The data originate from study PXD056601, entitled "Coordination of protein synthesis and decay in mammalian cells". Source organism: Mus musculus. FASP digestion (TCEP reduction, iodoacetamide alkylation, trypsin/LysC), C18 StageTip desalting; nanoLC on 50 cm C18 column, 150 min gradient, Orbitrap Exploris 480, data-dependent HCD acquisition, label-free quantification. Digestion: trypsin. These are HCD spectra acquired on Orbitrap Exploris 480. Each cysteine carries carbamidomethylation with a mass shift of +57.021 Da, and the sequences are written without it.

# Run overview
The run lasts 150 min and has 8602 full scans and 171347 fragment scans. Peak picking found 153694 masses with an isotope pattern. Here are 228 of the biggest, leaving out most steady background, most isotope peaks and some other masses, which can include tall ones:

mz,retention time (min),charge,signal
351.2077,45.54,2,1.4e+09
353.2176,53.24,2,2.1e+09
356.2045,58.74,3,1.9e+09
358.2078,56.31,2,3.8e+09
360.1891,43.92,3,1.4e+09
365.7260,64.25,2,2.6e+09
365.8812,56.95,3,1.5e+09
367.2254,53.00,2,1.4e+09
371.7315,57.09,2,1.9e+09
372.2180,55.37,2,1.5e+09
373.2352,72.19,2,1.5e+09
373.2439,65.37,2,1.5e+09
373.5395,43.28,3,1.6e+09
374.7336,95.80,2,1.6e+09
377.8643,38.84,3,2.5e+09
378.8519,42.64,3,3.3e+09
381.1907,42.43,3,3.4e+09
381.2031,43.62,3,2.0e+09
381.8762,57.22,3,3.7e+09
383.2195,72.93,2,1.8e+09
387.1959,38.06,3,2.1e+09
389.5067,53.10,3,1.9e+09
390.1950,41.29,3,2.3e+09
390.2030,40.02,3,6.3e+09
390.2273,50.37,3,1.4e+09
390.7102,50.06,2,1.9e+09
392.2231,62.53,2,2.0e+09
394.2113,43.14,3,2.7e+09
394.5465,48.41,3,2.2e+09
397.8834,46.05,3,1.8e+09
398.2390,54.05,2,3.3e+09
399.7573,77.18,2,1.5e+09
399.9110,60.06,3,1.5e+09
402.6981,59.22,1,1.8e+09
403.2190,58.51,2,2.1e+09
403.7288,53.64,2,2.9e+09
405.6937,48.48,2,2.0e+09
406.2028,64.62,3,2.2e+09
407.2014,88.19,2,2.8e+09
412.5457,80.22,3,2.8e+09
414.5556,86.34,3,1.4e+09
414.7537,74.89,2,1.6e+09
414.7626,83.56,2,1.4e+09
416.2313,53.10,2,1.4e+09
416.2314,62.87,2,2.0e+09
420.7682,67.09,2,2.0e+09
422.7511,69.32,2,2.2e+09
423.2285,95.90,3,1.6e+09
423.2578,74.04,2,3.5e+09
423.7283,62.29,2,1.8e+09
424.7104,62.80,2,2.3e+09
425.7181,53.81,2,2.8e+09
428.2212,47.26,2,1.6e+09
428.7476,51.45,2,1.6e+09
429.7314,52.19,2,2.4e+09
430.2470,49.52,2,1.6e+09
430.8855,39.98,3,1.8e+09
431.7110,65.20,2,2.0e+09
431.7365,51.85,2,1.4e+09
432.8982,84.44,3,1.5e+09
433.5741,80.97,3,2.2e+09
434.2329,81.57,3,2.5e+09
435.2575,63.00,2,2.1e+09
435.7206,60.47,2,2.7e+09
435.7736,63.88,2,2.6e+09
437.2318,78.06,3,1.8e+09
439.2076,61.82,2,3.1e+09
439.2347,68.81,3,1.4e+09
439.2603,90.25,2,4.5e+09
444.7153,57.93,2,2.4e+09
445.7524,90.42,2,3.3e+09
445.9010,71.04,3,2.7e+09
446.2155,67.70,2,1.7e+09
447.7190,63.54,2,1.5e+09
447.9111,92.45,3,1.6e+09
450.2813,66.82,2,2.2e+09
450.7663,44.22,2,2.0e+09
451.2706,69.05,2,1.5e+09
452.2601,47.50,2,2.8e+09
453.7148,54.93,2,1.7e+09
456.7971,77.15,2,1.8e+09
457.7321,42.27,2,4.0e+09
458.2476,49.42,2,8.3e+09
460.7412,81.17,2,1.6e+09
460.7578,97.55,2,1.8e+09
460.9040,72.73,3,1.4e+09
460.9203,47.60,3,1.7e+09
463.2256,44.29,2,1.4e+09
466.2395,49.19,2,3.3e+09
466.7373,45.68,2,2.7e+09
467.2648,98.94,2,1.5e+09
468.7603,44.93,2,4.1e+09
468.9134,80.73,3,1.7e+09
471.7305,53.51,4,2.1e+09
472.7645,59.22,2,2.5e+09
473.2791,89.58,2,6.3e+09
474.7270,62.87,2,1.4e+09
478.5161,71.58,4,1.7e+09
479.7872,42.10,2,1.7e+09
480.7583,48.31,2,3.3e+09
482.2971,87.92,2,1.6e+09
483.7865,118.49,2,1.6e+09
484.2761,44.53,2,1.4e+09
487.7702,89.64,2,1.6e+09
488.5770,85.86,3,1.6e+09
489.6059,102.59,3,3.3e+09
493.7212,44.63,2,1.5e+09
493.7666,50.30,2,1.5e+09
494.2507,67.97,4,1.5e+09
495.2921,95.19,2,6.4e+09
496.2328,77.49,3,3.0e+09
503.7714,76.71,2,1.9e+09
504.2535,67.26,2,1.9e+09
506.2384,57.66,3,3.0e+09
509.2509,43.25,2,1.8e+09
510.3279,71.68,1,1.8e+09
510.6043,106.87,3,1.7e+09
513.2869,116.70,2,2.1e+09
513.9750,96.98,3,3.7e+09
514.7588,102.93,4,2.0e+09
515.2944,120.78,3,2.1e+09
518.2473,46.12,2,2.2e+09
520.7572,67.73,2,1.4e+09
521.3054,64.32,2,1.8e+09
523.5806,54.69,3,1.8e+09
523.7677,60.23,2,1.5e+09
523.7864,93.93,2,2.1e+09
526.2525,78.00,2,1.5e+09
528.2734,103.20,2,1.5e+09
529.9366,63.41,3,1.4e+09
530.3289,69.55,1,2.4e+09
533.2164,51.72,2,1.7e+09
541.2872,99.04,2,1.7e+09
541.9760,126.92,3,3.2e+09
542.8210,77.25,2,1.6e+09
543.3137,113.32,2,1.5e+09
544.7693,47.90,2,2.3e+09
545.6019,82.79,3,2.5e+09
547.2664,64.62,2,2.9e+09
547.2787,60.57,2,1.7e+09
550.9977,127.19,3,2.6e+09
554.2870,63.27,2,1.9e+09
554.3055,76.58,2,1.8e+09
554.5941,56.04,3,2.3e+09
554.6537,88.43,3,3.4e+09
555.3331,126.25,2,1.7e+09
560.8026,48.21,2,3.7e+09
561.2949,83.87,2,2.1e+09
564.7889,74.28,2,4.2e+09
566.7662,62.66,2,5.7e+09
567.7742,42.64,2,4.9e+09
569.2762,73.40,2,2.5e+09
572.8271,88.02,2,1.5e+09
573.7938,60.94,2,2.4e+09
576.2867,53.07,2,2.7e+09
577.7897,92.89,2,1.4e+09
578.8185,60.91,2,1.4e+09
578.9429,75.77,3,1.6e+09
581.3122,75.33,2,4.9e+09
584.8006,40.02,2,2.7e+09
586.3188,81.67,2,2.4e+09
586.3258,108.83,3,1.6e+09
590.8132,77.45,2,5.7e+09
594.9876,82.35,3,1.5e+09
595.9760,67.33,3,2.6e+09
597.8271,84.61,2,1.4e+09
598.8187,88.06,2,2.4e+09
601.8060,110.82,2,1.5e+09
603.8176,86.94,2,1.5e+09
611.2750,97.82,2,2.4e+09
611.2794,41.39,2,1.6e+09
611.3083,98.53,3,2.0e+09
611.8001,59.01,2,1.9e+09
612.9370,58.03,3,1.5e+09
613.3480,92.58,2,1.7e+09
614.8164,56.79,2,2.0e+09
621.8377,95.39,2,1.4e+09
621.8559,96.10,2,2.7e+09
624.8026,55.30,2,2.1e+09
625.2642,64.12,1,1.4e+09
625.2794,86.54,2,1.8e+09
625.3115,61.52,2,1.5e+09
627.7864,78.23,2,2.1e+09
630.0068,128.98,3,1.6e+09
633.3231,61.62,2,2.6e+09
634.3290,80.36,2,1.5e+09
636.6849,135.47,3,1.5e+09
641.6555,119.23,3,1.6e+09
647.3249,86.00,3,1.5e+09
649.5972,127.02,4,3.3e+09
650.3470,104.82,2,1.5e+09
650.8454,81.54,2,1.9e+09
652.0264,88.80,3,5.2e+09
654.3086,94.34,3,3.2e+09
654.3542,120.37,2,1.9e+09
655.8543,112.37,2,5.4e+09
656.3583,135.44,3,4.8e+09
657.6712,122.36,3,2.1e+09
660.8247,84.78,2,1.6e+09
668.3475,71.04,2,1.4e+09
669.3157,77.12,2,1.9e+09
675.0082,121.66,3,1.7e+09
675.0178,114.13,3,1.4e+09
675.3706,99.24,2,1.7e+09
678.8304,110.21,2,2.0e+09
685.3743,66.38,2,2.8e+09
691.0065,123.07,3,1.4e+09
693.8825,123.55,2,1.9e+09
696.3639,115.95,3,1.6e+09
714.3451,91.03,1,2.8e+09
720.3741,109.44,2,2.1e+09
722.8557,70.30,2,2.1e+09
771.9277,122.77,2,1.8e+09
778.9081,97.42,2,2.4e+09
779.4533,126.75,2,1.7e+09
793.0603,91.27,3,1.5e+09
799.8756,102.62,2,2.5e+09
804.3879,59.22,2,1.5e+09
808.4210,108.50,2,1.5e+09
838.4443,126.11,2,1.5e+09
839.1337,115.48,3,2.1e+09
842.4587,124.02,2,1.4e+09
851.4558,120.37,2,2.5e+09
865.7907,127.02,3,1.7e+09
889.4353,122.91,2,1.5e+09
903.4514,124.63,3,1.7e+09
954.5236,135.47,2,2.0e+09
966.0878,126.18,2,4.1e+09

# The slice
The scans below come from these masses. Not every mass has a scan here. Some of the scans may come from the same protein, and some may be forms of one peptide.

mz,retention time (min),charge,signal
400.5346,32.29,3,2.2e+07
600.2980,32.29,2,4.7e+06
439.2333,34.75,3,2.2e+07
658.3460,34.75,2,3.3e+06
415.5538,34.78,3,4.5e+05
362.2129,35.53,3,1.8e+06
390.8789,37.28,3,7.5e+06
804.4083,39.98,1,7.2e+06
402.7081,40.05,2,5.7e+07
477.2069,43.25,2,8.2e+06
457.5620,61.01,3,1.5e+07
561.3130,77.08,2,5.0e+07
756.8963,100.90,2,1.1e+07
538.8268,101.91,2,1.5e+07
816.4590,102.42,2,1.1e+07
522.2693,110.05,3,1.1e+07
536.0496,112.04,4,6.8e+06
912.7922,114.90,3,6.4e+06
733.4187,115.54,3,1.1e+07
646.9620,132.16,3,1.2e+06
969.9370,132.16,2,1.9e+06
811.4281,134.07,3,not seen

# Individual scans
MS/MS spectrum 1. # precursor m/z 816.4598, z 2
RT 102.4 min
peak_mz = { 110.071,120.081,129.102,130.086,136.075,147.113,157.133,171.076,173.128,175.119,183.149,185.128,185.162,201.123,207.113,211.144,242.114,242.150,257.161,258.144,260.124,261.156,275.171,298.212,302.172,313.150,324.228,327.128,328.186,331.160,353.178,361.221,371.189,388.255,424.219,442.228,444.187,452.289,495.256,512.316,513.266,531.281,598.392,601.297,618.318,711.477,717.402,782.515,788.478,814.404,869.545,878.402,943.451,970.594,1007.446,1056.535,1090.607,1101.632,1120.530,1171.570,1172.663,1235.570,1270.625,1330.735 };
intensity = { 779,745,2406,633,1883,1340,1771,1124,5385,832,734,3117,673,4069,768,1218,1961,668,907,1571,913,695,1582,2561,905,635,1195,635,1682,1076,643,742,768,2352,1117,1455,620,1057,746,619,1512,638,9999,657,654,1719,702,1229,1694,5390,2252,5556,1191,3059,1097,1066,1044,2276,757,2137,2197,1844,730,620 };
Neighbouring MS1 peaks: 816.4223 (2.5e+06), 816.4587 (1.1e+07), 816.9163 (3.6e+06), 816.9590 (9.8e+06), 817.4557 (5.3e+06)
Peak identities:
| m/z | ion |
|---|---|
| 147.113 | y1 +K |
| 275.171 | y2 +Q |
| 388.255 | y3 +I |
| 598.392 | y5 +PI |
| 711.477 | y6 +L |
| 782.515 | y7 +A |
| 869.545 | y8 +S |
| 970.594 | y9 +T |
| 1101.632 | y10 +M |
| 1172.663 | y11 +A |
| 1330.735 | y13 +SA |
| 201.123 | b2 +TV |
| 302.172 | b3 +T |
| 531.281 | b6 +SAA |
| 129.102 | y1-H2O |
| 130.086 | y1-NH3 |
| 257.161 | y2-H2O |
| 258.144 | y2-NH3 |
| 371.189 | b4-H2O |
| 442.228 | b5-H2O |
| 513.266 | b6-H2O |
| 173.128 | a2 |
| 183.149 | internal-LP-CO |
| 211.144 | internal-LP |
| 242.114 | internal-TSA-H2O |
| 242.150 | internal-IQ |
| 260.124 | internal-TSA |
| 324.228 | internal-LPI |
| 331.160 | internal-TSAA |
| 452.289 | internal-PIIQ |
Sequence: TVTSAAMTSALPIIQK (highly likely)
Probably mixed in: AILVDLEPGTM(ox)DSVR, charge 2, m/z 816.42; its peaks: y1 175.119, b2 185.128, b3 298.212, y3 361.221, y8 878.402, y9 1007.446, y10 1120.530

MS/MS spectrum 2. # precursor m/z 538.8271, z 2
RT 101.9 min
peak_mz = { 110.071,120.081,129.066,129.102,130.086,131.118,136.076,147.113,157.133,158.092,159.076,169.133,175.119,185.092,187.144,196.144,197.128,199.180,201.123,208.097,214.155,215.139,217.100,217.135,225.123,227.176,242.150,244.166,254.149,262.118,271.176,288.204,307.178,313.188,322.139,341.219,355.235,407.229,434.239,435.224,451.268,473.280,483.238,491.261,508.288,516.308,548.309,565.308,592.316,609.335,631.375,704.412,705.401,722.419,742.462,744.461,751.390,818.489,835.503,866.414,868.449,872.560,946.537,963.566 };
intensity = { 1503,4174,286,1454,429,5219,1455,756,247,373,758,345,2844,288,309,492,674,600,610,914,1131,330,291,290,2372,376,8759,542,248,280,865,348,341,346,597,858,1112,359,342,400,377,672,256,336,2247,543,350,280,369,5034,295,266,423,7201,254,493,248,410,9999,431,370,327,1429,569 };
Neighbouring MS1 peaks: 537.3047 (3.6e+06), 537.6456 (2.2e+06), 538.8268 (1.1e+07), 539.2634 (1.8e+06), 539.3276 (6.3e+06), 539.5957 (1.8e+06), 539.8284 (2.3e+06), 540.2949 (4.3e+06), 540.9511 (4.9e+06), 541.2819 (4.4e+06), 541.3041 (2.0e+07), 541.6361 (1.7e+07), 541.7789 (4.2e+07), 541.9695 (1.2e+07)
Peak identities:
| m/z | ion |
|---|---|
| 175.119 | y1 +R |
| 288.204 | y2 +L |
| 451.268 | y3 +Y |
| 508.288 | y4 +G |
| 609.335 | y5 +T |
| 722.419 | y6 +L |
| 835.503 | y7 +I |
| 963.566 | y8 +Q |
| 242.150 | b2 +LQ |
| 355.235 | b3 +I |
| 158.092 | y1-NH3 |
| 271.176 | y2-NH3 |
| 434.239 | y3-NH3 |
| 491.261 | y4-NH3 |
| 704.412 | y6-H2O |
| 946.537 | y8-NH3 |
| 473.280 | y8-H2O 2+ |
| 225.123 | b2-NH3 |
| 214.155 | a2 |
| 159.076 | internal-TG |
| 187.144 | internal-LT-CO |
| 197.128 | internal-LT-H2O |
| 199.180 | internal-IL-CO |
| 215.139 | internal-LT |
| 227.176 | internal-IL |
| 322.139 | internal-TGY |
| 435.224 | internal-LTGY |
| 136.076 | imm. Y |
Sequence: LQILTGYLR (almost certain)

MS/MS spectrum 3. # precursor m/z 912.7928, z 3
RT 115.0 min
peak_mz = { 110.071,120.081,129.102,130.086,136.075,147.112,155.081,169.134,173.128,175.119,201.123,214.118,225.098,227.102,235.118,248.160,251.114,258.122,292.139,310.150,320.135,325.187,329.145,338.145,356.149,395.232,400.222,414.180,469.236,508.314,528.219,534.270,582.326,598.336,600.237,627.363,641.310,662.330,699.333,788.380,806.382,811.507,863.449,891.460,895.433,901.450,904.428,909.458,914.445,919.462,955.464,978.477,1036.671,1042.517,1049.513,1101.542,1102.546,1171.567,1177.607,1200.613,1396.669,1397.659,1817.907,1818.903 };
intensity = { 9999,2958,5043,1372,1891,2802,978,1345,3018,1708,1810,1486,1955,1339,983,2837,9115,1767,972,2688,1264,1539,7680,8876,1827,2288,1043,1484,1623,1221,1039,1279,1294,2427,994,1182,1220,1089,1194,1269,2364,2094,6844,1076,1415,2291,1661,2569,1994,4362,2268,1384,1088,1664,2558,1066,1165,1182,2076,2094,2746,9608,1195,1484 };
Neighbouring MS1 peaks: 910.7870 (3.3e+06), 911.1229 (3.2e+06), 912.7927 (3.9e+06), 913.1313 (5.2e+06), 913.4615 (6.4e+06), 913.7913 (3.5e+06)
Peak identities:
| m/z | ion |
|---|---|
| 147.112 | y1 +K |
| 248.160 | y2 +T |
| 395.232 | y3 +F |
| 508.314 | y4 +L |
| 863.449 | y7 +PEE |
| 978.477 | y8 +D |
| 1049.513 | y9 +A |
| 1177.607 | y10 +K |
| 1817.907 | y16 |
| 909.458 | y16 2+ |
| 251.114 | b2 +(ac)-AH |
| 338.145 | b3 +S |
| 534.270 | b5 +PV |
| 662.330 | b6 +Q |
| 806.382 | b8 +SG |
| 919.462 | b9 +L |
| 1171.567 | b22 2+ |
| 129.102 | y1-H2O |
| 130.086 | y1-NH3 |
| 320.135 | b3-H2O |
| 901.450 | b9-H2O |
| 310.150 | a3 |
| 155.081 | internal-PG |
| 225.098 | internal-HS |
| 227.102 | internal-PE |
| 325.187 | internal-PVQ |
| 414.180 | internal-PGMQ |
| 528.219 | internal-PGMQN |
| 582.326 | internal-PVQSGL |
| 641.310 | internal-PGMQNL |
| 110.071 | imm. H |
| 120.081 | imm. F |
| 1818.903 | y16 isotope |
Sequence: (ac)-AHSPVQSGLPGMQNLKADPEELFTK (almost certain)

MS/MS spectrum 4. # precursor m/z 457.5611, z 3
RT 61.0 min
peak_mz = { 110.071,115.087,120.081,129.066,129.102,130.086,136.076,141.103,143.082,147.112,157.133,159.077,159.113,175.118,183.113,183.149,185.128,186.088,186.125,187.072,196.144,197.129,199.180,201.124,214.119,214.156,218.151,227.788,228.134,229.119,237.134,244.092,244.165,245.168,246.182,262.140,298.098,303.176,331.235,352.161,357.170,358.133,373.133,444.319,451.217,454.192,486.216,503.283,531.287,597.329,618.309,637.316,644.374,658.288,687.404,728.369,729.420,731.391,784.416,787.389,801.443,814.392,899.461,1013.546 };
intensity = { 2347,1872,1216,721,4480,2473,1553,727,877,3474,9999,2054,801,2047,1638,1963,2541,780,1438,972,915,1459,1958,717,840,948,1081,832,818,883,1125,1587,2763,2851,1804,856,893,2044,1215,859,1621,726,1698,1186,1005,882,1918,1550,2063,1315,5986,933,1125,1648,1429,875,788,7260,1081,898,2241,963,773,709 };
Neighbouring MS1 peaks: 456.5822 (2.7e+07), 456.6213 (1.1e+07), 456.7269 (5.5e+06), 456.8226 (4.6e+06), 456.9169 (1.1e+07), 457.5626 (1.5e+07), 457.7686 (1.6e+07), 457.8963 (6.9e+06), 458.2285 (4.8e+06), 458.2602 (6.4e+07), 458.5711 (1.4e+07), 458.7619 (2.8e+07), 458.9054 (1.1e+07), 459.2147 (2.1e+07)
Peak identities:
| m/z | ion |
|---|---|
| 147.112 | y1 +K |
| 262.140 | y2 +D |
| 658.288 | y5 +CHV |
| 814.392 | y7 +GV |
| 451.217 | y8 2+ +S |
| 129.102 | y1-H2O |
| 130.086 | y1-NH3 |
| 214.156 | a2 |
| 110.071 | imm. H |
Sequence: QLLDSGVCHVDK (highly likely)
Probably mixed in: LNNELLAK, charge 2, m/z 457.77; its peaks: y2 218.151, b2 228.134, y3 331.235, y4 444.319, y6 687.404, y7 801.443

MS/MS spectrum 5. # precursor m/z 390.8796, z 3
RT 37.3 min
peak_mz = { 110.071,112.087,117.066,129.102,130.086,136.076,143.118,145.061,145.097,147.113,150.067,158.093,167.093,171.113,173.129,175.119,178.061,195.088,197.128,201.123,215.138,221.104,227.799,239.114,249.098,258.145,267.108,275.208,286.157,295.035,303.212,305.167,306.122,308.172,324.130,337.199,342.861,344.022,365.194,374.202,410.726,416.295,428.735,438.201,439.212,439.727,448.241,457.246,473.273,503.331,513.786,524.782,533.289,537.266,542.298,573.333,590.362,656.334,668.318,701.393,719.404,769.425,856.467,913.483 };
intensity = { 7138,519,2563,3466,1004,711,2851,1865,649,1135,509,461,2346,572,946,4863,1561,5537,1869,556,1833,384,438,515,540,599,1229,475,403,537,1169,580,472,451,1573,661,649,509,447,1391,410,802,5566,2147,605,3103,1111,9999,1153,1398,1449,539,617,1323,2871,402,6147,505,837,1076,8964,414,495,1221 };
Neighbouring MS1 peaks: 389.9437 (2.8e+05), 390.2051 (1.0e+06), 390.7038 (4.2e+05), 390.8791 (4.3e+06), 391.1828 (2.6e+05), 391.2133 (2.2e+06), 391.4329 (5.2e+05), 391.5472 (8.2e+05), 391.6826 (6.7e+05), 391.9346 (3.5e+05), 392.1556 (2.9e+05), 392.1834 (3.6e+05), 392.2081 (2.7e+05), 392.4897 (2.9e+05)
Peak identities:
| m/z | ion |
|---|---|
| 175.119 | y1 +R |
| 303.212 | y2 +K |
| 416.295 | y3 +L |
| 503.331 | y4 +S |
| 590.362 | y5 +S |
| 719.404 | y6 +E |
| 856.467 | y7 +H |
| 428.735 | y7 2+ |
| 913.483 | y8 +G |
| 457.246 | y8 2+ |
| 305.167 | y8 3+ |
| 513.786 | y9 2+ +I |
| 342.861 | y9 3+ |
| 542.298 | y10 2+ +G |
| 145.061 | b2 +SG |
| 258.145 | b3 +I |
| 158.093 | y1-NH3 |
| 573.333 | y5-NH3 |
| 701.393 | y6-H2O |
| 448.241 | y8-H2O 2+ |
| 533.289 | y10-H2O 2+ |
| 117.066 | a2 |
| 143.118 | internal-GI-CO |
| 167.093 | internal-GH-CO |
| 171.113 | internal-GI |
| 173.129 | internal-SL-CO |
| 195.088 | internal-GH |
| 201.123 | internal-SL |
| 239.114 | internal-HE-CO |
| 249.098 | internal-HE-H2O |
| 267.108 | internal-HE |
| 306.122 | internal-GHE-H2O |
| 308.172 | internal-IGH |
| 324.130 | internal-GHE |
| 365.194 | internal-GIGH |
| 110.071 | imm. H |
| 112.087 | imm. R-NH3 |
Sequence: SGIGHESSLKR (almost certain)

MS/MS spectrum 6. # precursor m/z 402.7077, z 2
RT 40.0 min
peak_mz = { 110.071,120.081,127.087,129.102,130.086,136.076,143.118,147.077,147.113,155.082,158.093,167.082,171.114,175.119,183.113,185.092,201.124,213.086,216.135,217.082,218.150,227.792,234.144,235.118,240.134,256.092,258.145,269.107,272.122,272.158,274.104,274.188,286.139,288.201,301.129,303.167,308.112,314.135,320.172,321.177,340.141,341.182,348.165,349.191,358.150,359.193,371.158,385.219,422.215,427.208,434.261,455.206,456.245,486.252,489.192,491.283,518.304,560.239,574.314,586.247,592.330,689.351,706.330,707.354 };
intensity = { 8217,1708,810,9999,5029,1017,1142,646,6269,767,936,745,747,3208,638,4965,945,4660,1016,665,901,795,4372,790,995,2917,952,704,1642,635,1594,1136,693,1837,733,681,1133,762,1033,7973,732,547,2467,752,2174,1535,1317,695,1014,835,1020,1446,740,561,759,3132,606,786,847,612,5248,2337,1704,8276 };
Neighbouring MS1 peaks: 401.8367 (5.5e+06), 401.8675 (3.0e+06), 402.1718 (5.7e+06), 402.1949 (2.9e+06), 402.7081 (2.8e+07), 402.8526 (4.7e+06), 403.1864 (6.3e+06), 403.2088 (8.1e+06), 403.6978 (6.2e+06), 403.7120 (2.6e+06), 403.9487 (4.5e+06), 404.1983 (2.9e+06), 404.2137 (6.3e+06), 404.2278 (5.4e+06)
Peak identities:
| m/z | ion |
|---|---|
| 147.113 | y1 +K |
| 234.144 | y2 +S |
| 321.177 | y3 +S |
| 434.261 | y4 +I |
| 491.283 | y5 +G |
| 592.330 | y6 +T |
| 707.354 | y7 +D |
| 213.086 | b2 +PD |
| 314.135 | b3 +T |
| 371.158 | b4 +G |
| 129.102 | y1-H2O |
| 130.086 | y1-NH3 |
| 216.135 | y2-H2O |
| 303.167 | y3-H2O |
| 574.314 | y6-H2O |
| 689.351 | y7-H2O |
| 185.092 | a2 |
| 286.139 | a3 |
| 143.118 | internal-GI-CO |
| 171.114 | internal-GI |
| 183.113 | internal-IS-H2O |
| 201.124 | internal-IS |
| 217.082 | internal-DT |
| 240.134 | internal-GIS-H2O |
| 256.092 | internal-DTG-H2O |
| 258.145 | internal-GIS |
| 272.158 | internal-TGI |
| 274.104 | internal-DTG |
| 359.193 | internal-TGIS |
Sequence: PDTGISSK (almost certain)

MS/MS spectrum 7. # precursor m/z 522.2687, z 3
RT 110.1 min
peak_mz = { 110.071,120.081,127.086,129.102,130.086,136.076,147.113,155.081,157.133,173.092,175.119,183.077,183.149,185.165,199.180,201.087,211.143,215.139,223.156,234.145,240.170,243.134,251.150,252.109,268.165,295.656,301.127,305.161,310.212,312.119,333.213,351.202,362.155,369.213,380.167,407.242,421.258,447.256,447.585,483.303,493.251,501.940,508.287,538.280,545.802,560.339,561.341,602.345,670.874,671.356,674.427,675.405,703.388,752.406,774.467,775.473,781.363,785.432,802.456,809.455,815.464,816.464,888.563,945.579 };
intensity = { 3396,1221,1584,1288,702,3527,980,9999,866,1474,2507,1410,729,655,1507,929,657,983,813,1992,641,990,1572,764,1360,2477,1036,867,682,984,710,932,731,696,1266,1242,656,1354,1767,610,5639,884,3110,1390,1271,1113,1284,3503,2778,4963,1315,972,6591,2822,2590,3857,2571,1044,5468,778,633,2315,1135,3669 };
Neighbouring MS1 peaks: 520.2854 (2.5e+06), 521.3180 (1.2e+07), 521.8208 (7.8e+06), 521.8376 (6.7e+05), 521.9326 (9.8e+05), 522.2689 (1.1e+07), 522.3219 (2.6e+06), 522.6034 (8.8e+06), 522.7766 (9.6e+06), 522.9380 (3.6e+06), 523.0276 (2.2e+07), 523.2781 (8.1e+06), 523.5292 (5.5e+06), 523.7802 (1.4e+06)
Peak identities:
| m/z | ion |
|---|---|
| 175.119 | y1 +R |
| 421.258 | y3 +VF |
| 508.287 | y4 +S |
| 671.356 | y5 +Y |
| 251.150 | b2 +HL |
| 407.242 | b4 +GV |
| 538.280 | b5 +M |
| 305.161 | b6 2+ +A |
| 781.363 | b8 +GD |
| 223.156 | a2 |
| 110.071 | imm. H |
| 120.081 | imm. F |
| 136.076 | imm. Y |
Sequence: HLGVMAGDIYSVFR (almost certain)

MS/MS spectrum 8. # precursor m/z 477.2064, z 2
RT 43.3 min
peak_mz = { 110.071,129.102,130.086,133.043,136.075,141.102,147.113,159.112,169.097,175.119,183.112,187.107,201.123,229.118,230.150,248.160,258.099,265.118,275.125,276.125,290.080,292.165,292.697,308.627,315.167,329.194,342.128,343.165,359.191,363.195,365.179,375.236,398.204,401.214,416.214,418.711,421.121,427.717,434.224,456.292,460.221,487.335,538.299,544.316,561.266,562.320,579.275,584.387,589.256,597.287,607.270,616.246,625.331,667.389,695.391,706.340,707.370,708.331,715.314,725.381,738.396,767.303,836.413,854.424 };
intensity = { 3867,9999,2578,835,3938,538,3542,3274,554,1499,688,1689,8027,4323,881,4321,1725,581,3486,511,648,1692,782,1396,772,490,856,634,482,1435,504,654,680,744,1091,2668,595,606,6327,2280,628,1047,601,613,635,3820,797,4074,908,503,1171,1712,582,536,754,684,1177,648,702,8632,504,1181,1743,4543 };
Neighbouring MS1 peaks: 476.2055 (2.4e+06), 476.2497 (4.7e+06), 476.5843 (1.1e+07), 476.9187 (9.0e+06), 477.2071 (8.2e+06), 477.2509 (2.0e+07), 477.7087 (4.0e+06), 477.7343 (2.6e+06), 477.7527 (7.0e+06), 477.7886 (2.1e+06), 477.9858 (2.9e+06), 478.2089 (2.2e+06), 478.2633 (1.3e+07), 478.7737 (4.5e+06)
Peak identities:
| m/z | ion |
|---|---|
| 147.113 | y1 +K |
| 607.270 | y5 |
| 767.303 | y6 +C |
| 187.107 | b2 +SV |
| 129.102 | y1-H2O |
| 130.086 | y1-NH3 |
| 460.221 | y4-H2O |
| 589.256 | y5-H2O |
| 169.097 | b2-H2O |
| 159.112 | a2 |
| 133.043 | imm. C(cam) |
Sequence: SVCEMAEK (highly likely)
Probably mixed in: HHPEDVEPALRK, charge 3, m/z 476.58; its peaks: b2 275.125, y4 487.335, y5 584.387, b5 616.246, b6 715.314

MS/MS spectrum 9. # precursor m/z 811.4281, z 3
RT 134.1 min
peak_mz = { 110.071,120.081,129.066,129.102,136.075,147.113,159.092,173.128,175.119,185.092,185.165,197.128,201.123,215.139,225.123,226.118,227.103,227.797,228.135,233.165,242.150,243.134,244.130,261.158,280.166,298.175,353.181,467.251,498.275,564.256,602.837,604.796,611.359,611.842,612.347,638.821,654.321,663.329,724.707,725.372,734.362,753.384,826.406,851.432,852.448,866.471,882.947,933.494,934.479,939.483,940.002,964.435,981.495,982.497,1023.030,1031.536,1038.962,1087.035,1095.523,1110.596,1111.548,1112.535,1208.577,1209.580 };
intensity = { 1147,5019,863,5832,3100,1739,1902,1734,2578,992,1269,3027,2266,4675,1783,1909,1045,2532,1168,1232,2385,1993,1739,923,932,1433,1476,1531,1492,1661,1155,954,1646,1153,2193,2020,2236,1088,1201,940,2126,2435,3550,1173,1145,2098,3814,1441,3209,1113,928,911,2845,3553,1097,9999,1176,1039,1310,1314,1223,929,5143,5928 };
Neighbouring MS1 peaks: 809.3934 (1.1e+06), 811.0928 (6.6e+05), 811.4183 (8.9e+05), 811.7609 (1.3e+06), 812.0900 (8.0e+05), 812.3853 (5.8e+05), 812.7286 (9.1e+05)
Peak identities:
| m/z | ion |
|---|---|
| 175.119 | y1 +R |
| 933.494 | y7 |
| 467.251 | y7 2+ |
| 638.821 | y10 2+ +EVD |
| 826.406 | y13 2+ +FID |
| 882.947 | y14 2+ +I |
| 939.483 | y15 2+ +I |
| 1031.536 | y17 2+ +PS |
| 243.134 | b2 +EL |
| 1023.030 | y17-NH3 2+ |
| 225.123 | b2-H2O |
| 353.181 | b3-H2O |
| 215.139 | a2 |
| 280.166 | internal-PSI-H2O |
| 298.175 | internal-PSI |
| 120.081 | imm. F |
Sequence: ELQPSIIFIDEVDSLLCERR (highly likely)

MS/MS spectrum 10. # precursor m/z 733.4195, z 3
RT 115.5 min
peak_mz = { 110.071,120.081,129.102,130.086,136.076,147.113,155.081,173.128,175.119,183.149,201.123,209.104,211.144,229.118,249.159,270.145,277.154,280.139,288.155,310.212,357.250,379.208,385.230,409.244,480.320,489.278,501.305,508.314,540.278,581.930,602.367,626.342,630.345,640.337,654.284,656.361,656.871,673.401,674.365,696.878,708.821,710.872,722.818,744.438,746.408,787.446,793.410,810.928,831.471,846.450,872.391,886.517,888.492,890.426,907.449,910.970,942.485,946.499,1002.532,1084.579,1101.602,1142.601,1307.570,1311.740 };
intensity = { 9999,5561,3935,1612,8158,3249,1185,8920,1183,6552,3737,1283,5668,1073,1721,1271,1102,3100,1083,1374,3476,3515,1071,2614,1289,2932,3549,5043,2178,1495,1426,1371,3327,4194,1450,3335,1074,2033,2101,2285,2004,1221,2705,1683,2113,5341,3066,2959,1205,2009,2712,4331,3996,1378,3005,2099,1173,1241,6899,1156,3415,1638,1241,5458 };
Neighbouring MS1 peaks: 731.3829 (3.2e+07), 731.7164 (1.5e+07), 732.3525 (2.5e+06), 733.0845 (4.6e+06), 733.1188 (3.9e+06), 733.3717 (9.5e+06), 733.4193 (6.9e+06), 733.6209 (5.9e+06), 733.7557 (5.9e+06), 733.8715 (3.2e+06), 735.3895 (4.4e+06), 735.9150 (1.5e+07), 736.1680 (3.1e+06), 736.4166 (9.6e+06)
Peak identities:
| m/z | ion |
|---|---|
| 175.119 | y1 +R |
| 489.278 | y5 |
| 602.367 | y6 +L |
| 673.401 | y7 +A |
| 744.438 | y8 +A |
| 831.471 | y9 +S |
| 888.492 | y10 +G |
| 1002.532 | y11 +N |
| 1101.602 | y12 +V |
| 1311.740 | y14 +PL |
| 209.104 | b2 +AH |
| 280.139 | b3 +A |
| 379.208 | b4 +V |
| 674.365 | b7 +PPT |
| 787.446 | b8 +L |
| 886.517 | b9 +V |
| 1084.579 | y12-NH3 |
| 310.212 | internal-LVP |
| 409.244 | internal-PPTL |
| 508.314 | internal-PPTLV |
| 110.071 | imm. H |
Sequence: AHAVPPTLVPLVNGSAALGLSGR as its M+1 isotope (almost certain)

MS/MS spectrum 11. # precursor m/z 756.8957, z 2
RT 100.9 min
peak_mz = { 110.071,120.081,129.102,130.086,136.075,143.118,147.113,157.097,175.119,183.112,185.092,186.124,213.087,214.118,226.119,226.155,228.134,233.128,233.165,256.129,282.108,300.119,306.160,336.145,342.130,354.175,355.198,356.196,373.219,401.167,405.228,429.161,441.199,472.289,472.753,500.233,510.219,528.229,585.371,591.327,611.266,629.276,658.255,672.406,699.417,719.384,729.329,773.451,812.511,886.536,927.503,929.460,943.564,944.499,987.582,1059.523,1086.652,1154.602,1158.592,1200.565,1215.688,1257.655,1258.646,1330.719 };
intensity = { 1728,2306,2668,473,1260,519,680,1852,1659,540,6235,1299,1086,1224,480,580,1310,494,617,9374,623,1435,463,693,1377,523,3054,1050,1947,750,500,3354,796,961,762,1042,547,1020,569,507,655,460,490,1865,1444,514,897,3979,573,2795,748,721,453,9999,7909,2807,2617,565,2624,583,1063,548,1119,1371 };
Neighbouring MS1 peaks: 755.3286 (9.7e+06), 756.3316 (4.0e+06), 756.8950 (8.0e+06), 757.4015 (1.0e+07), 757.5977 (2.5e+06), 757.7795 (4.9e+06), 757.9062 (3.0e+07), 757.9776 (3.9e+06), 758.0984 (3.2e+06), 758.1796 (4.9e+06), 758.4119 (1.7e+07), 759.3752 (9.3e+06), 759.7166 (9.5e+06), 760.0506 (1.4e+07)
Peak identities:
| m/z | ion |
|---|---|
| 175.119 | y1 +R |
| 306.160 | y2 +M |
| 405.228 | y3 +V |
| 591.327 | y5 +SV |
| 719.384 | y6 +Q |
| 944.499 | y8 +PQ |
| 472.753 | y8 2+ |
| 1059.523 | y9 +D |
| 1158.592 | y10 +V |
| 1257.655 | y11 +V |
| 185.092 | b2 +(ac)-AA |
| 256.129 | b3 +A |
| 355.198 | b4 +V |
| 157.097 | a2 |
| 228.134 | a3 |
| 213.087 | internal-DP |
| 226.119 | internal-PQ |
| 354.175 | internal-PQQ |
Sequence: (ac)-AAAVVDPQQSVVMR (almost certain)

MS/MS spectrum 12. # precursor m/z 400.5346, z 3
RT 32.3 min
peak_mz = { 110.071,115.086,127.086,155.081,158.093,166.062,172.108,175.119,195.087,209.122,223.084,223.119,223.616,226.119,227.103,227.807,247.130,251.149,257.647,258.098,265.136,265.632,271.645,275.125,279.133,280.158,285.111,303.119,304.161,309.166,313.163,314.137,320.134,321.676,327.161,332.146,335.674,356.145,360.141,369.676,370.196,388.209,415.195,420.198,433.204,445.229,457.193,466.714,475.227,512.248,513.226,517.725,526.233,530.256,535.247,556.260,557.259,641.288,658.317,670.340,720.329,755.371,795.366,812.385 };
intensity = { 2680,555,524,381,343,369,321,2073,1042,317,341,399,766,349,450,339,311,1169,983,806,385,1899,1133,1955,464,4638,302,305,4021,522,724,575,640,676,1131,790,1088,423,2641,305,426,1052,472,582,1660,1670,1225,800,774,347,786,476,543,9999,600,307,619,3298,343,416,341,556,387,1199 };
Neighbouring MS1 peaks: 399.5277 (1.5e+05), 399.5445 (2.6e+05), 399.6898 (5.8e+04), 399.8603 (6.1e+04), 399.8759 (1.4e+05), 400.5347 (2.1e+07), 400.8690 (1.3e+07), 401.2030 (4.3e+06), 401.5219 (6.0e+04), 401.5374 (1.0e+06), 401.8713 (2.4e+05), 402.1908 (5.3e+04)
Peak identities:
| m/z | ion |
|---|---|
| 175.119 | y1 +R |
| 304.161 | y2 +E |
| 433.204 | y3 +E |
| 530.256 | y4 +P |
| 265.632 | y4 2+ |
| 658.317 | y5 +Q |
| 755.371 | y6 +P |
| 812.385 | y7 +G |
| 475.227 | y8 2+ +H |
| 251.149 | b2 +LH |
| 388.209 | b3 +H |
| 445.229 | b4 +G |
| 223.119 | b4 2+ |
| 271.645 | b5 2+ +P |
| 670.340 | b6 +Q |
| 335.674 | b6 2+ |
| 158.093 | y1-NH3 |
| 415.195 | y3-H2O |
| 512.248 | y4-H2O |
| 513.226 | y4-NH3 |
| 641.288 | y5-NH3 |
| 369.676 | y6-NH3 2+ |
| 795.366 | y7-NH3 |
| 466.714 | y8-NH3 2+ |
| 535.247 | y9-NH3 2+ |
| 370.196 | b3-H2O |
| 327.161 | b6-NH3 2+ |
| 127.086 | internal-GP-CO |
| 155.081 | internal-GP |
| 195.087 | internal-HG |
| 226.119 | internal-PQ |
| 227.103 | internal-PE |
| 247.130 | internal-HH-CO |
| 275.125 | internal-HH |
| 332.146 | internal-HHG |
| 356.145 | internal-PEE |
| 420.198 | internal-HGPQ |
| 110.071 | imm. H |
Sequence: LHHGPQPEER (almost certain)

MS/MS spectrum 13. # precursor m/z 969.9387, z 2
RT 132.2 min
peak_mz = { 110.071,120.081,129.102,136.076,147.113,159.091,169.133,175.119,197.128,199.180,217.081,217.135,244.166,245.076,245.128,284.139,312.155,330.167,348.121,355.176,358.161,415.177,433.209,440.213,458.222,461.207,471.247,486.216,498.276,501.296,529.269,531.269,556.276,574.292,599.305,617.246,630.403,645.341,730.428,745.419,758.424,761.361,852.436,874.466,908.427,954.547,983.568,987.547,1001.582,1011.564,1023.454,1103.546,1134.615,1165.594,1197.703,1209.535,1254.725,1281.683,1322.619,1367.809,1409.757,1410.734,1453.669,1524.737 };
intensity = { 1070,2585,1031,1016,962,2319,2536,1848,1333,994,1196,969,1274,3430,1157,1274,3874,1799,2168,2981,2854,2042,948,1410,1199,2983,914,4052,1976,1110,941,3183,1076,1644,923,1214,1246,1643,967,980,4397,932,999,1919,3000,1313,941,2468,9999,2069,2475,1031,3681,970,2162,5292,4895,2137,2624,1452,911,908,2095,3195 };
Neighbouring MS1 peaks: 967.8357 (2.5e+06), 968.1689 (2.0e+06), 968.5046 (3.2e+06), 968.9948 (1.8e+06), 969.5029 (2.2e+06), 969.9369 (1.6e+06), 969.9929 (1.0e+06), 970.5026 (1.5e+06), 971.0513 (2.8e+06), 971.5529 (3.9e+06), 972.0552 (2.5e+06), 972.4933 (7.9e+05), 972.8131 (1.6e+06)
Peak identities:
| m/z | ion |
|---|---|
| 175.119 | y1 +R |
| 531.269 | y4 +PVC |
| 761.361 | y6 +TE |
| 908.427 | y7 +F |
| 1023.454 | y8 +D |
| 1209.535 | y9 +W |
| 1322.619 | y10 +I |
| 1453.669 | y11 +M |
| 415.177 | b3 +MPW |
| 486.216 | b4 +A |
| 458.222 | a4 |
| 355.176 | internal-PWA |
| 120.081 | imm. F |
| 159.091 | imm. W |
Sequence: MPWAMIWDFTEPVCR (almost certain)
Probably mixed in: AFPVDQFFLEDALAVTR, charge 2, m/z 970.00; its peaks: y7 745.419, y8 874.466, y9 987.547, y10 1134.615, y11 1281.683

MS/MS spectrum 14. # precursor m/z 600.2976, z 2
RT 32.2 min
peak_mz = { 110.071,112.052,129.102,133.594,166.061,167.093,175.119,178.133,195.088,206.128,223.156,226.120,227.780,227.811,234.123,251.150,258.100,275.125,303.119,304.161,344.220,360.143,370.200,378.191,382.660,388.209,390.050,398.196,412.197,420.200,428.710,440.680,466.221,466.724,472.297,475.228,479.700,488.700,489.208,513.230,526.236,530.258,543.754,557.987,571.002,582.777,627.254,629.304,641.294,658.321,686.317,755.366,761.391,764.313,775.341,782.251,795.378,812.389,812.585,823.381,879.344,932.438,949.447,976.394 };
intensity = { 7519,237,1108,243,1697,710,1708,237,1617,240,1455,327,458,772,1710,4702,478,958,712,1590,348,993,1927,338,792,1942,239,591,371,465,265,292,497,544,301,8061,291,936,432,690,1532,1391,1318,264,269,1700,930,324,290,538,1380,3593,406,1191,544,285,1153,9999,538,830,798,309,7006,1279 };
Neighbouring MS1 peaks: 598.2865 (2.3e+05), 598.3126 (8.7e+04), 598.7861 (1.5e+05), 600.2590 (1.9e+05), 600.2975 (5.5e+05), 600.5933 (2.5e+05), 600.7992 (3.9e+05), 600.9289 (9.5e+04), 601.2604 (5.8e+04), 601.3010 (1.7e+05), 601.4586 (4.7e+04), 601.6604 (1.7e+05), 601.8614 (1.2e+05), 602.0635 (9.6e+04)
Same neutral mass as scan 12, at another charge and at about the same time. Recurring here: scan 12's b2, b3, y1, y2, y4, y6, y7 and y8 2+.
Peak identities:
| m/z | ion |
|---|---|
| 175.119 | y1 +R |
| 304.161 | y2 +E |
| 530.258 | y4 +PE |
| 755.366 | y6 +PQ |
| 378.191 | y6 2+ |
| 812.389 | y7 +G |
| 949.447 | y8 +H |
| 475.228 | y8 2+ |
| 543.754 | y9 2+ +H |
| 251.150 | b2 +LH |
| 388.209 | b3 +H |
| 513.230 | y4-NH3 |
| 641.294 | y5-NH3 |
| 466.221 | y8-H2O 2+ |
| 370.200 | b3-H2O |
| 223.156 | a2 |
| 167.093 | internal-HG-CO |
| 195.088 | internal-HG |
| 226.120 | internal-PQ |
| 275.125 | internal-HH |
| 420.200 | internal-HGPQ |
| 110.071 | imm. H |
| 466.724 | y8-H2O 2+ isotope |
Sequence: LHHGPQPEER (almost certain)

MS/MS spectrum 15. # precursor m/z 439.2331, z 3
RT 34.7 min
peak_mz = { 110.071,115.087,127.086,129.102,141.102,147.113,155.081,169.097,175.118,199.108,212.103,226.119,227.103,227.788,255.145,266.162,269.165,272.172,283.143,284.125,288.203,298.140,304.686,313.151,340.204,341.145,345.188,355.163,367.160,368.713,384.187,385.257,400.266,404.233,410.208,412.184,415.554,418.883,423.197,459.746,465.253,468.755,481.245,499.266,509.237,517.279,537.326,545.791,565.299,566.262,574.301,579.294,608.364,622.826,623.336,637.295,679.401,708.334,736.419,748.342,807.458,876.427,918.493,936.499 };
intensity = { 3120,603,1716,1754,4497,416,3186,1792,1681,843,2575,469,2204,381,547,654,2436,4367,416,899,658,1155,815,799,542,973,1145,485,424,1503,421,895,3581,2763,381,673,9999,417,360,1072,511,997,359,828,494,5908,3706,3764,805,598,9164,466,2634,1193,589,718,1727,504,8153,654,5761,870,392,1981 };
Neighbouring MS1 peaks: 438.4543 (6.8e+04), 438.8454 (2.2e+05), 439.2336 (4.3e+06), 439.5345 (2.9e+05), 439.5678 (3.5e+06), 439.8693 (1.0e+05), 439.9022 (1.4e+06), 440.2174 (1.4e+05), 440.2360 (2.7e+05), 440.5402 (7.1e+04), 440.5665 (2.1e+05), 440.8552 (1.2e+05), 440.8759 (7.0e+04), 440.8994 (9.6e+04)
Peak identities:
| m/z | ion |
|---|---|
| 175.118 | y1 +R |
| 272.172 | y2 +P |
| 400.266 | y3 +K |
| 537.326 | y4 +H |
| 269.165 | y4 2+ |
| 608.364 | y5 +A |
| 304.686 | y5 2+ |
| 679.401 | y6 +A |
| 340.204 | y6 2+ |
| 736.419 | y7 +G |
| 368.713 | y7 2+ |
| 807.458 | y8 +A |
| 404.233 | y8 2+ |
| 936.499 | y9 +E |
| 468.755 | y9 2+ |
| 517.279 | y10 2+ +P |
| 545.791 | y11 2+ +G |
| 574.301 | y12 2+ +G |
| 622.826 | y13 2+ +P |
| 415.554 | y13 3+ |
| 169.097 | b2 +AP |
| 226.119 | b3 +G |
| 283.143 | b4 +G |
| 509.237 | b6 +PE |
| 637.295 | b8 +AG |
| 708.334 | b9 +A |
| 255.145 | y2-NH3 |
| 918.493 | y9-H2O |
| 459.746 | y9-H2O 2+ |
| 565.299 | y12-H2O 2+ |
| 141.102 | a2 |
| 127.086 | internal-PG-CO |
| 155.081 | internal-PG |
| 199.108 | internal-PE-CO |
| 212.103 | internal-PGG |
| 227.103 | internal-PE |
| 266.162 | internal-HK |
| 284.125 | internal-GPE |
| 298.140 | internal-PEA |
| 341.145 | internal-GGPE |
| 355.163 | internal-GPEA |
| 110.071 | imm. H |
Sequence: APGGPEAGAAHKPR (almost certain)

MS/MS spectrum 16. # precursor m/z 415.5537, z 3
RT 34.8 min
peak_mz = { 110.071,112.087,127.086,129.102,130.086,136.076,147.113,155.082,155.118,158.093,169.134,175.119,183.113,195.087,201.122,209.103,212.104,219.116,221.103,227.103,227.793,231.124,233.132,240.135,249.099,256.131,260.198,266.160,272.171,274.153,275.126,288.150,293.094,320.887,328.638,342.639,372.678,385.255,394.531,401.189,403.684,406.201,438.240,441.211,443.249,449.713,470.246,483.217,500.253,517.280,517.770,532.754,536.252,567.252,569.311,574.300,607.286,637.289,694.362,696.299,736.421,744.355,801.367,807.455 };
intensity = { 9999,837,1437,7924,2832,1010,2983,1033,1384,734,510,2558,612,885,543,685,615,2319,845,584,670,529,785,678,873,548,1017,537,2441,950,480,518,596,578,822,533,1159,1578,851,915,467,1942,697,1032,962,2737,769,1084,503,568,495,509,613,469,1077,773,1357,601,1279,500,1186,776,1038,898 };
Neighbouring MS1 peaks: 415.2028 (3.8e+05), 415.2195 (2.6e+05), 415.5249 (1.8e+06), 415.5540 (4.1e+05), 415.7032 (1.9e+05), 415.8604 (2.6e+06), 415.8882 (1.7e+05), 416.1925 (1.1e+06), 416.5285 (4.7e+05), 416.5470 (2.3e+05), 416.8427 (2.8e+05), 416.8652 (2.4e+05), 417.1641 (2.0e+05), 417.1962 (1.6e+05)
Compared with scan 15, this peptide measures about 71.04 Da lighter. Shared peaks include that scan's y1, y2, y7, y8, y10 2+ and y12 2+. Moved by the same mass: that scan's b3 to 155.082 (b2 here), b4 to 212.104 (b3 here), b9 to 637.289 (b8 here).
Peak identities:
| m/z | ion |
|---|---|
| 175.119 | y1 +R |
| 272.171 | y2 +P |
| 736.421 | y7 |
| 807.455 | y8 +A |
| 517.280 | y10 2+ +PE |
| 574.300 | y12 2+ +GG |
| 155.082 | b2 +PG |
| 212.104 | b3 +G |
| 637.289 | b8 |
| 158.093 | y1-NH3 |
| 127.086 | a2 |
| 110.071 | imm. H |
| 112.087 | imm. R-NH3 |
Sequence: PGGPEAGAAHKPR (almost certain)

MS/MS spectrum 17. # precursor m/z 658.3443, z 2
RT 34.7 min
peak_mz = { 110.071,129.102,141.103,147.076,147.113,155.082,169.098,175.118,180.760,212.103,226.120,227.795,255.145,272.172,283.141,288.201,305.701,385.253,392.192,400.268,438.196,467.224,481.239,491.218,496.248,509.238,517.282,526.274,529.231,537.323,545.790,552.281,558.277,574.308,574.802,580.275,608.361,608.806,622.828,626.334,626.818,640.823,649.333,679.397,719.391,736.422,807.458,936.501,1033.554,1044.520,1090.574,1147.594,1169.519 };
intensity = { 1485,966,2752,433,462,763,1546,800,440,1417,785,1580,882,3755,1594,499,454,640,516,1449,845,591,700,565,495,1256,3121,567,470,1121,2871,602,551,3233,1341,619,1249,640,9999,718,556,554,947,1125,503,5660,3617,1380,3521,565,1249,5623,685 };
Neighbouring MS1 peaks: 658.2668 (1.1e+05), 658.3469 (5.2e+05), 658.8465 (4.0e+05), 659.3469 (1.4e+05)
Same neutral mass as scan 15, in a different charge state and at about the same time. Shared peaks include scan 15's y6, y7, y8, y9, y10 2+, y11 2+, y12 2+ and y13 2+.
Peak identities:
| m/z | ion |
|---|---|
| 175.118 | y1 +R |
| 272.172 | y2 +P |
| 400.268 | y3 +K |
| 537.323 | y4 +H |
| 608.361 | y5 +A |
| 679.397 | y6 +A |
| 736.422 | y7 +G |
| 807.458 | y8 +A |
| 936.501 | y9 +E |
| 1033.554 | y10 +P |
| 517.282 | y10 2+ |
| 1090.574 | y11 +G |
| 545.790 | y11 2+ |
| 1147.594 | y12 +G |
| 574.308 | y12 2+ |
| 622.828 | y13 2+ +P |
| 169.098 | b2 +AP |
| 226.120 | b3 +G |
| 283.141 | b4 +G |
| 509.238 | b6 +PE |
| 580.275 | b7 +A |
| 1044.520 | b12 |
| 255.145 | y2-NH3 |
| 719.391 | y7-NH3 |
| 491.218 | b6-H2O |
| 141.103 | a2 |
| 481.239 | a6 |
| 552.281 | a7 |
| 649.333 | p-H2O 2+ |
| 155.082 | internal-PG |
| 212.103 | internal-PGG |
| 438.196 | internal-PGGPE |
| 110.071 | imm. H |
Sequence: APGGPEAGAAHKPR (almost certain)

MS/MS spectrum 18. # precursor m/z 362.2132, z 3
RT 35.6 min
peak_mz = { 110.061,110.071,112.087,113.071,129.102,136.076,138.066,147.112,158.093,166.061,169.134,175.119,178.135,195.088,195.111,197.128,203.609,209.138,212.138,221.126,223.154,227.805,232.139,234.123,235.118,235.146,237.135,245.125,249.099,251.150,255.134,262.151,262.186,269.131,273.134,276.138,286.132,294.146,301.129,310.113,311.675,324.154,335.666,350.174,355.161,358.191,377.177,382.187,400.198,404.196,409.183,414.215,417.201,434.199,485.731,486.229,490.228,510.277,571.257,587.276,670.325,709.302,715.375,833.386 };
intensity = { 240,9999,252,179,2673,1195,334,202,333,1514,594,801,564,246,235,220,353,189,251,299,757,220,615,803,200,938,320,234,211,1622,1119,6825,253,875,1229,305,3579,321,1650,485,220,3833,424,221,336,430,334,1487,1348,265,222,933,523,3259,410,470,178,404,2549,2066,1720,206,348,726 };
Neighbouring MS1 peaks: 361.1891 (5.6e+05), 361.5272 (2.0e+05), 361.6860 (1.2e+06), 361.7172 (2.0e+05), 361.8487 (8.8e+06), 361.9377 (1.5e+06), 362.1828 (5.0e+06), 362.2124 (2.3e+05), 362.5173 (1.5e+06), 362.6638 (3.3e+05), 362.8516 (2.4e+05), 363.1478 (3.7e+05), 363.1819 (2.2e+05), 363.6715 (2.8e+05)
Peak identities: no assignments
Sequence: unidentified
Seems to contain ions of: LHYVHGDSR, charge 3, m/z 361.85; its peaks: y1 175.119, b2 251.150, y2 262.151, y3 377.177, b3 414.215, y4 434.199, y5 571.257, y6 670.325, y7 833.386

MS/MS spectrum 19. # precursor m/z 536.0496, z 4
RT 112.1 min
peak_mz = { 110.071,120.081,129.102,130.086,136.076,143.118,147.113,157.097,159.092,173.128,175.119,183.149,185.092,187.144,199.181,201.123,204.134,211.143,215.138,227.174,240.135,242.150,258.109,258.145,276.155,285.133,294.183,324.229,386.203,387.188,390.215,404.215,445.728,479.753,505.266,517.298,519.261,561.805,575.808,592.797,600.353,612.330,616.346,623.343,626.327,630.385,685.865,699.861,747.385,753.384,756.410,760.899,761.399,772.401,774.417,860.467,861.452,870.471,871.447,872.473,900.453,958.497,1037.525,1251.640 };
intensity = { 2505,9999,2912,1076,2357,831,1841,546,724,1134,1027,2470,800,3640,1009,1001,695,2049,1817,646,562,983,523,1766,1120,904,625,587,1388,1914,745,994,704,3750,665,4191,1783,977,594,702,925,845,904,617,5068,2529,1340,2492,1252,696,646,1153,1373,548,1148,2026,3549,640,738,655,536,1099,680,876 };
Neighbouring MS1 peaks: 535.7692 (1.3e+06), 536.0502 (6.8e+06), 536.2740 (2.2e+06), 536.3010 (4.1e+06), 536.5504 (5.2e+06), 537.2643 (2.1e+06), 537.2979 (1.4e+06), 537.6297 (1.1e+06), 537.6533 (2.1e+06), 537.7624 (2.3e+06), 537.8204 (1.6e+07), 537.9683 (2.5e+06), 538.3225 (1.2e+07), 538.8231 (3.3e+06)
Peak identities:
| m/z | ion |
|---|---|
| 147.113 | y1 +K |
| 276.155 | y2 +E |
| 404.215 | y3 +Q |
| 517.298 | y4 +L |
| 630.385 | y5 +I |
| 623.343 | y10 2+ |
| 215.138 | b2 +TL |
| 561.805 | b9 2+ |
| 1251.640 | b10 +E |
| 626.327 | b10 2+ |
| 699.861 | b11 2+ +F |
| 756.410 | b12 2+ +L |
| 129.102 | y1-H2O |
| 130.086 | y1-NH3 |
| 258.145 | y2-H2O |
| 386.203 | y3-H2O |
| 387.188 | y3-NH3 |
| 187.144 | a2 |
| 199.181 | internal-LI-CO |
| 227.174 | internal-LI |
| 242.150 | internal-QL |
| 258.109 | internal-QE |
| 285.133 | internal-FH |
| 110.071 | imm. H |
| 120.081 | imm. F |
Sequence: TLFHQLRPEEFLILQEK (almost certain)

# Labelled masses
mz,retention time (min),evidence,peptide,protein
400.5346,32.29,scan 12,LHHGPQPEER,Malsu1
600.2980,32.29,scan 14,LHHGPQPEER,Malsu1
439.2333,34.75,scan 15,APGGPEAGAAHKPR,RIKEN cDNA 2200002D01 gene (Q9D809)
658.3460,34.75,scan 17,APGGPEAGAAHKPR,RIKEN cDNA 2200002D01 gene (Q9D809)
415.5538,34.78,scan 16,PGGPEAGAAHKPR,RIKEN cDNA 2200002D01 gene (Q9D809)
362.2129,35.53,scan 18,unlabelled,-
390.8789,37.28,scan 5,SGIGHESSLKR,Gpatch11
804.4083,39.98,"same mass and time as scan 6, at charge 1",PDTGISSK,H2bc4 (or a close relative)
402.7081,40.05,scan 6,PDTGISSK,H2bc4 (or a close relative)
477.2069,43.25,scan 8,SVCEMAEK,Plin2
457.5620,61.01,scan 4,QLLDSGVCHVDK,Kank2
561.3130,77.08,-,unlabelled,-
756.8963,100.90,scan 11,(ac)-AAAVVDPQQSVVMR,Plin2
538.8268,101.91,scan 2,LQILTGYLR,Gpatch11
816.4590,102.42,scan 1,TVTSAAMTSALPIIQK,Plin2
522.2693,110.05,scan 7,HLGVMAGDIYSVFR,Plin2
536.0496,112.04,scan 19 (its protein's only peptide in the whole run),TLFHQLRPEEFLILQEK,Znfx1 (rests on one peptide)
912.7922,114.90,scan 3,(ac)-AHSPVQSGLPGMQNLKADPEELFTK,Stk24
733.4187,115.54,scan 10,AHAVPPTLVPLVNGSAALGLSGR as its M+1 isotope,Irf2bp2
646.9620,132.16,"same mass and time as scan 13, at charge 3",MPWAMIWDFTEPVCR,Irf2bp2
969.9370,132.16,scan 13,MPWAMIWDFTEPVCR,Irf2bp2
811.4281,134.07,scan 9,ELQPSIIFIDEVDSLLCERR,Spast

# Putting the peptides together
- Scans 1, 7, 8 and 11: 4 peptides of Perilipin-2 (Plin2, P43883). These scans cover residues 2-15, 45-52, 56-71 and 343-356 of its 425 residues.
- Scans 2 and 5: 2 peptides of G patch domain-containing protein 11 (Gpatch11, Q3UFS4). These scans cover residues 108-118 and 222-230 of its 262 residues.
- Scans 10 and 13: 2 peptides of Interferon regulatory factor 2-binding protein 2 (Irf2bp2, E9Q1P8). These scans cover residues 24-38 and 175-197 of its 570 residues.
- Scans 15, 16 and 17: 2 peptides of RIKEN cDNA 2200002D01 gene (2200002D01Rik, Q9D809). These scans cover residues 32-45 of its 114 residues.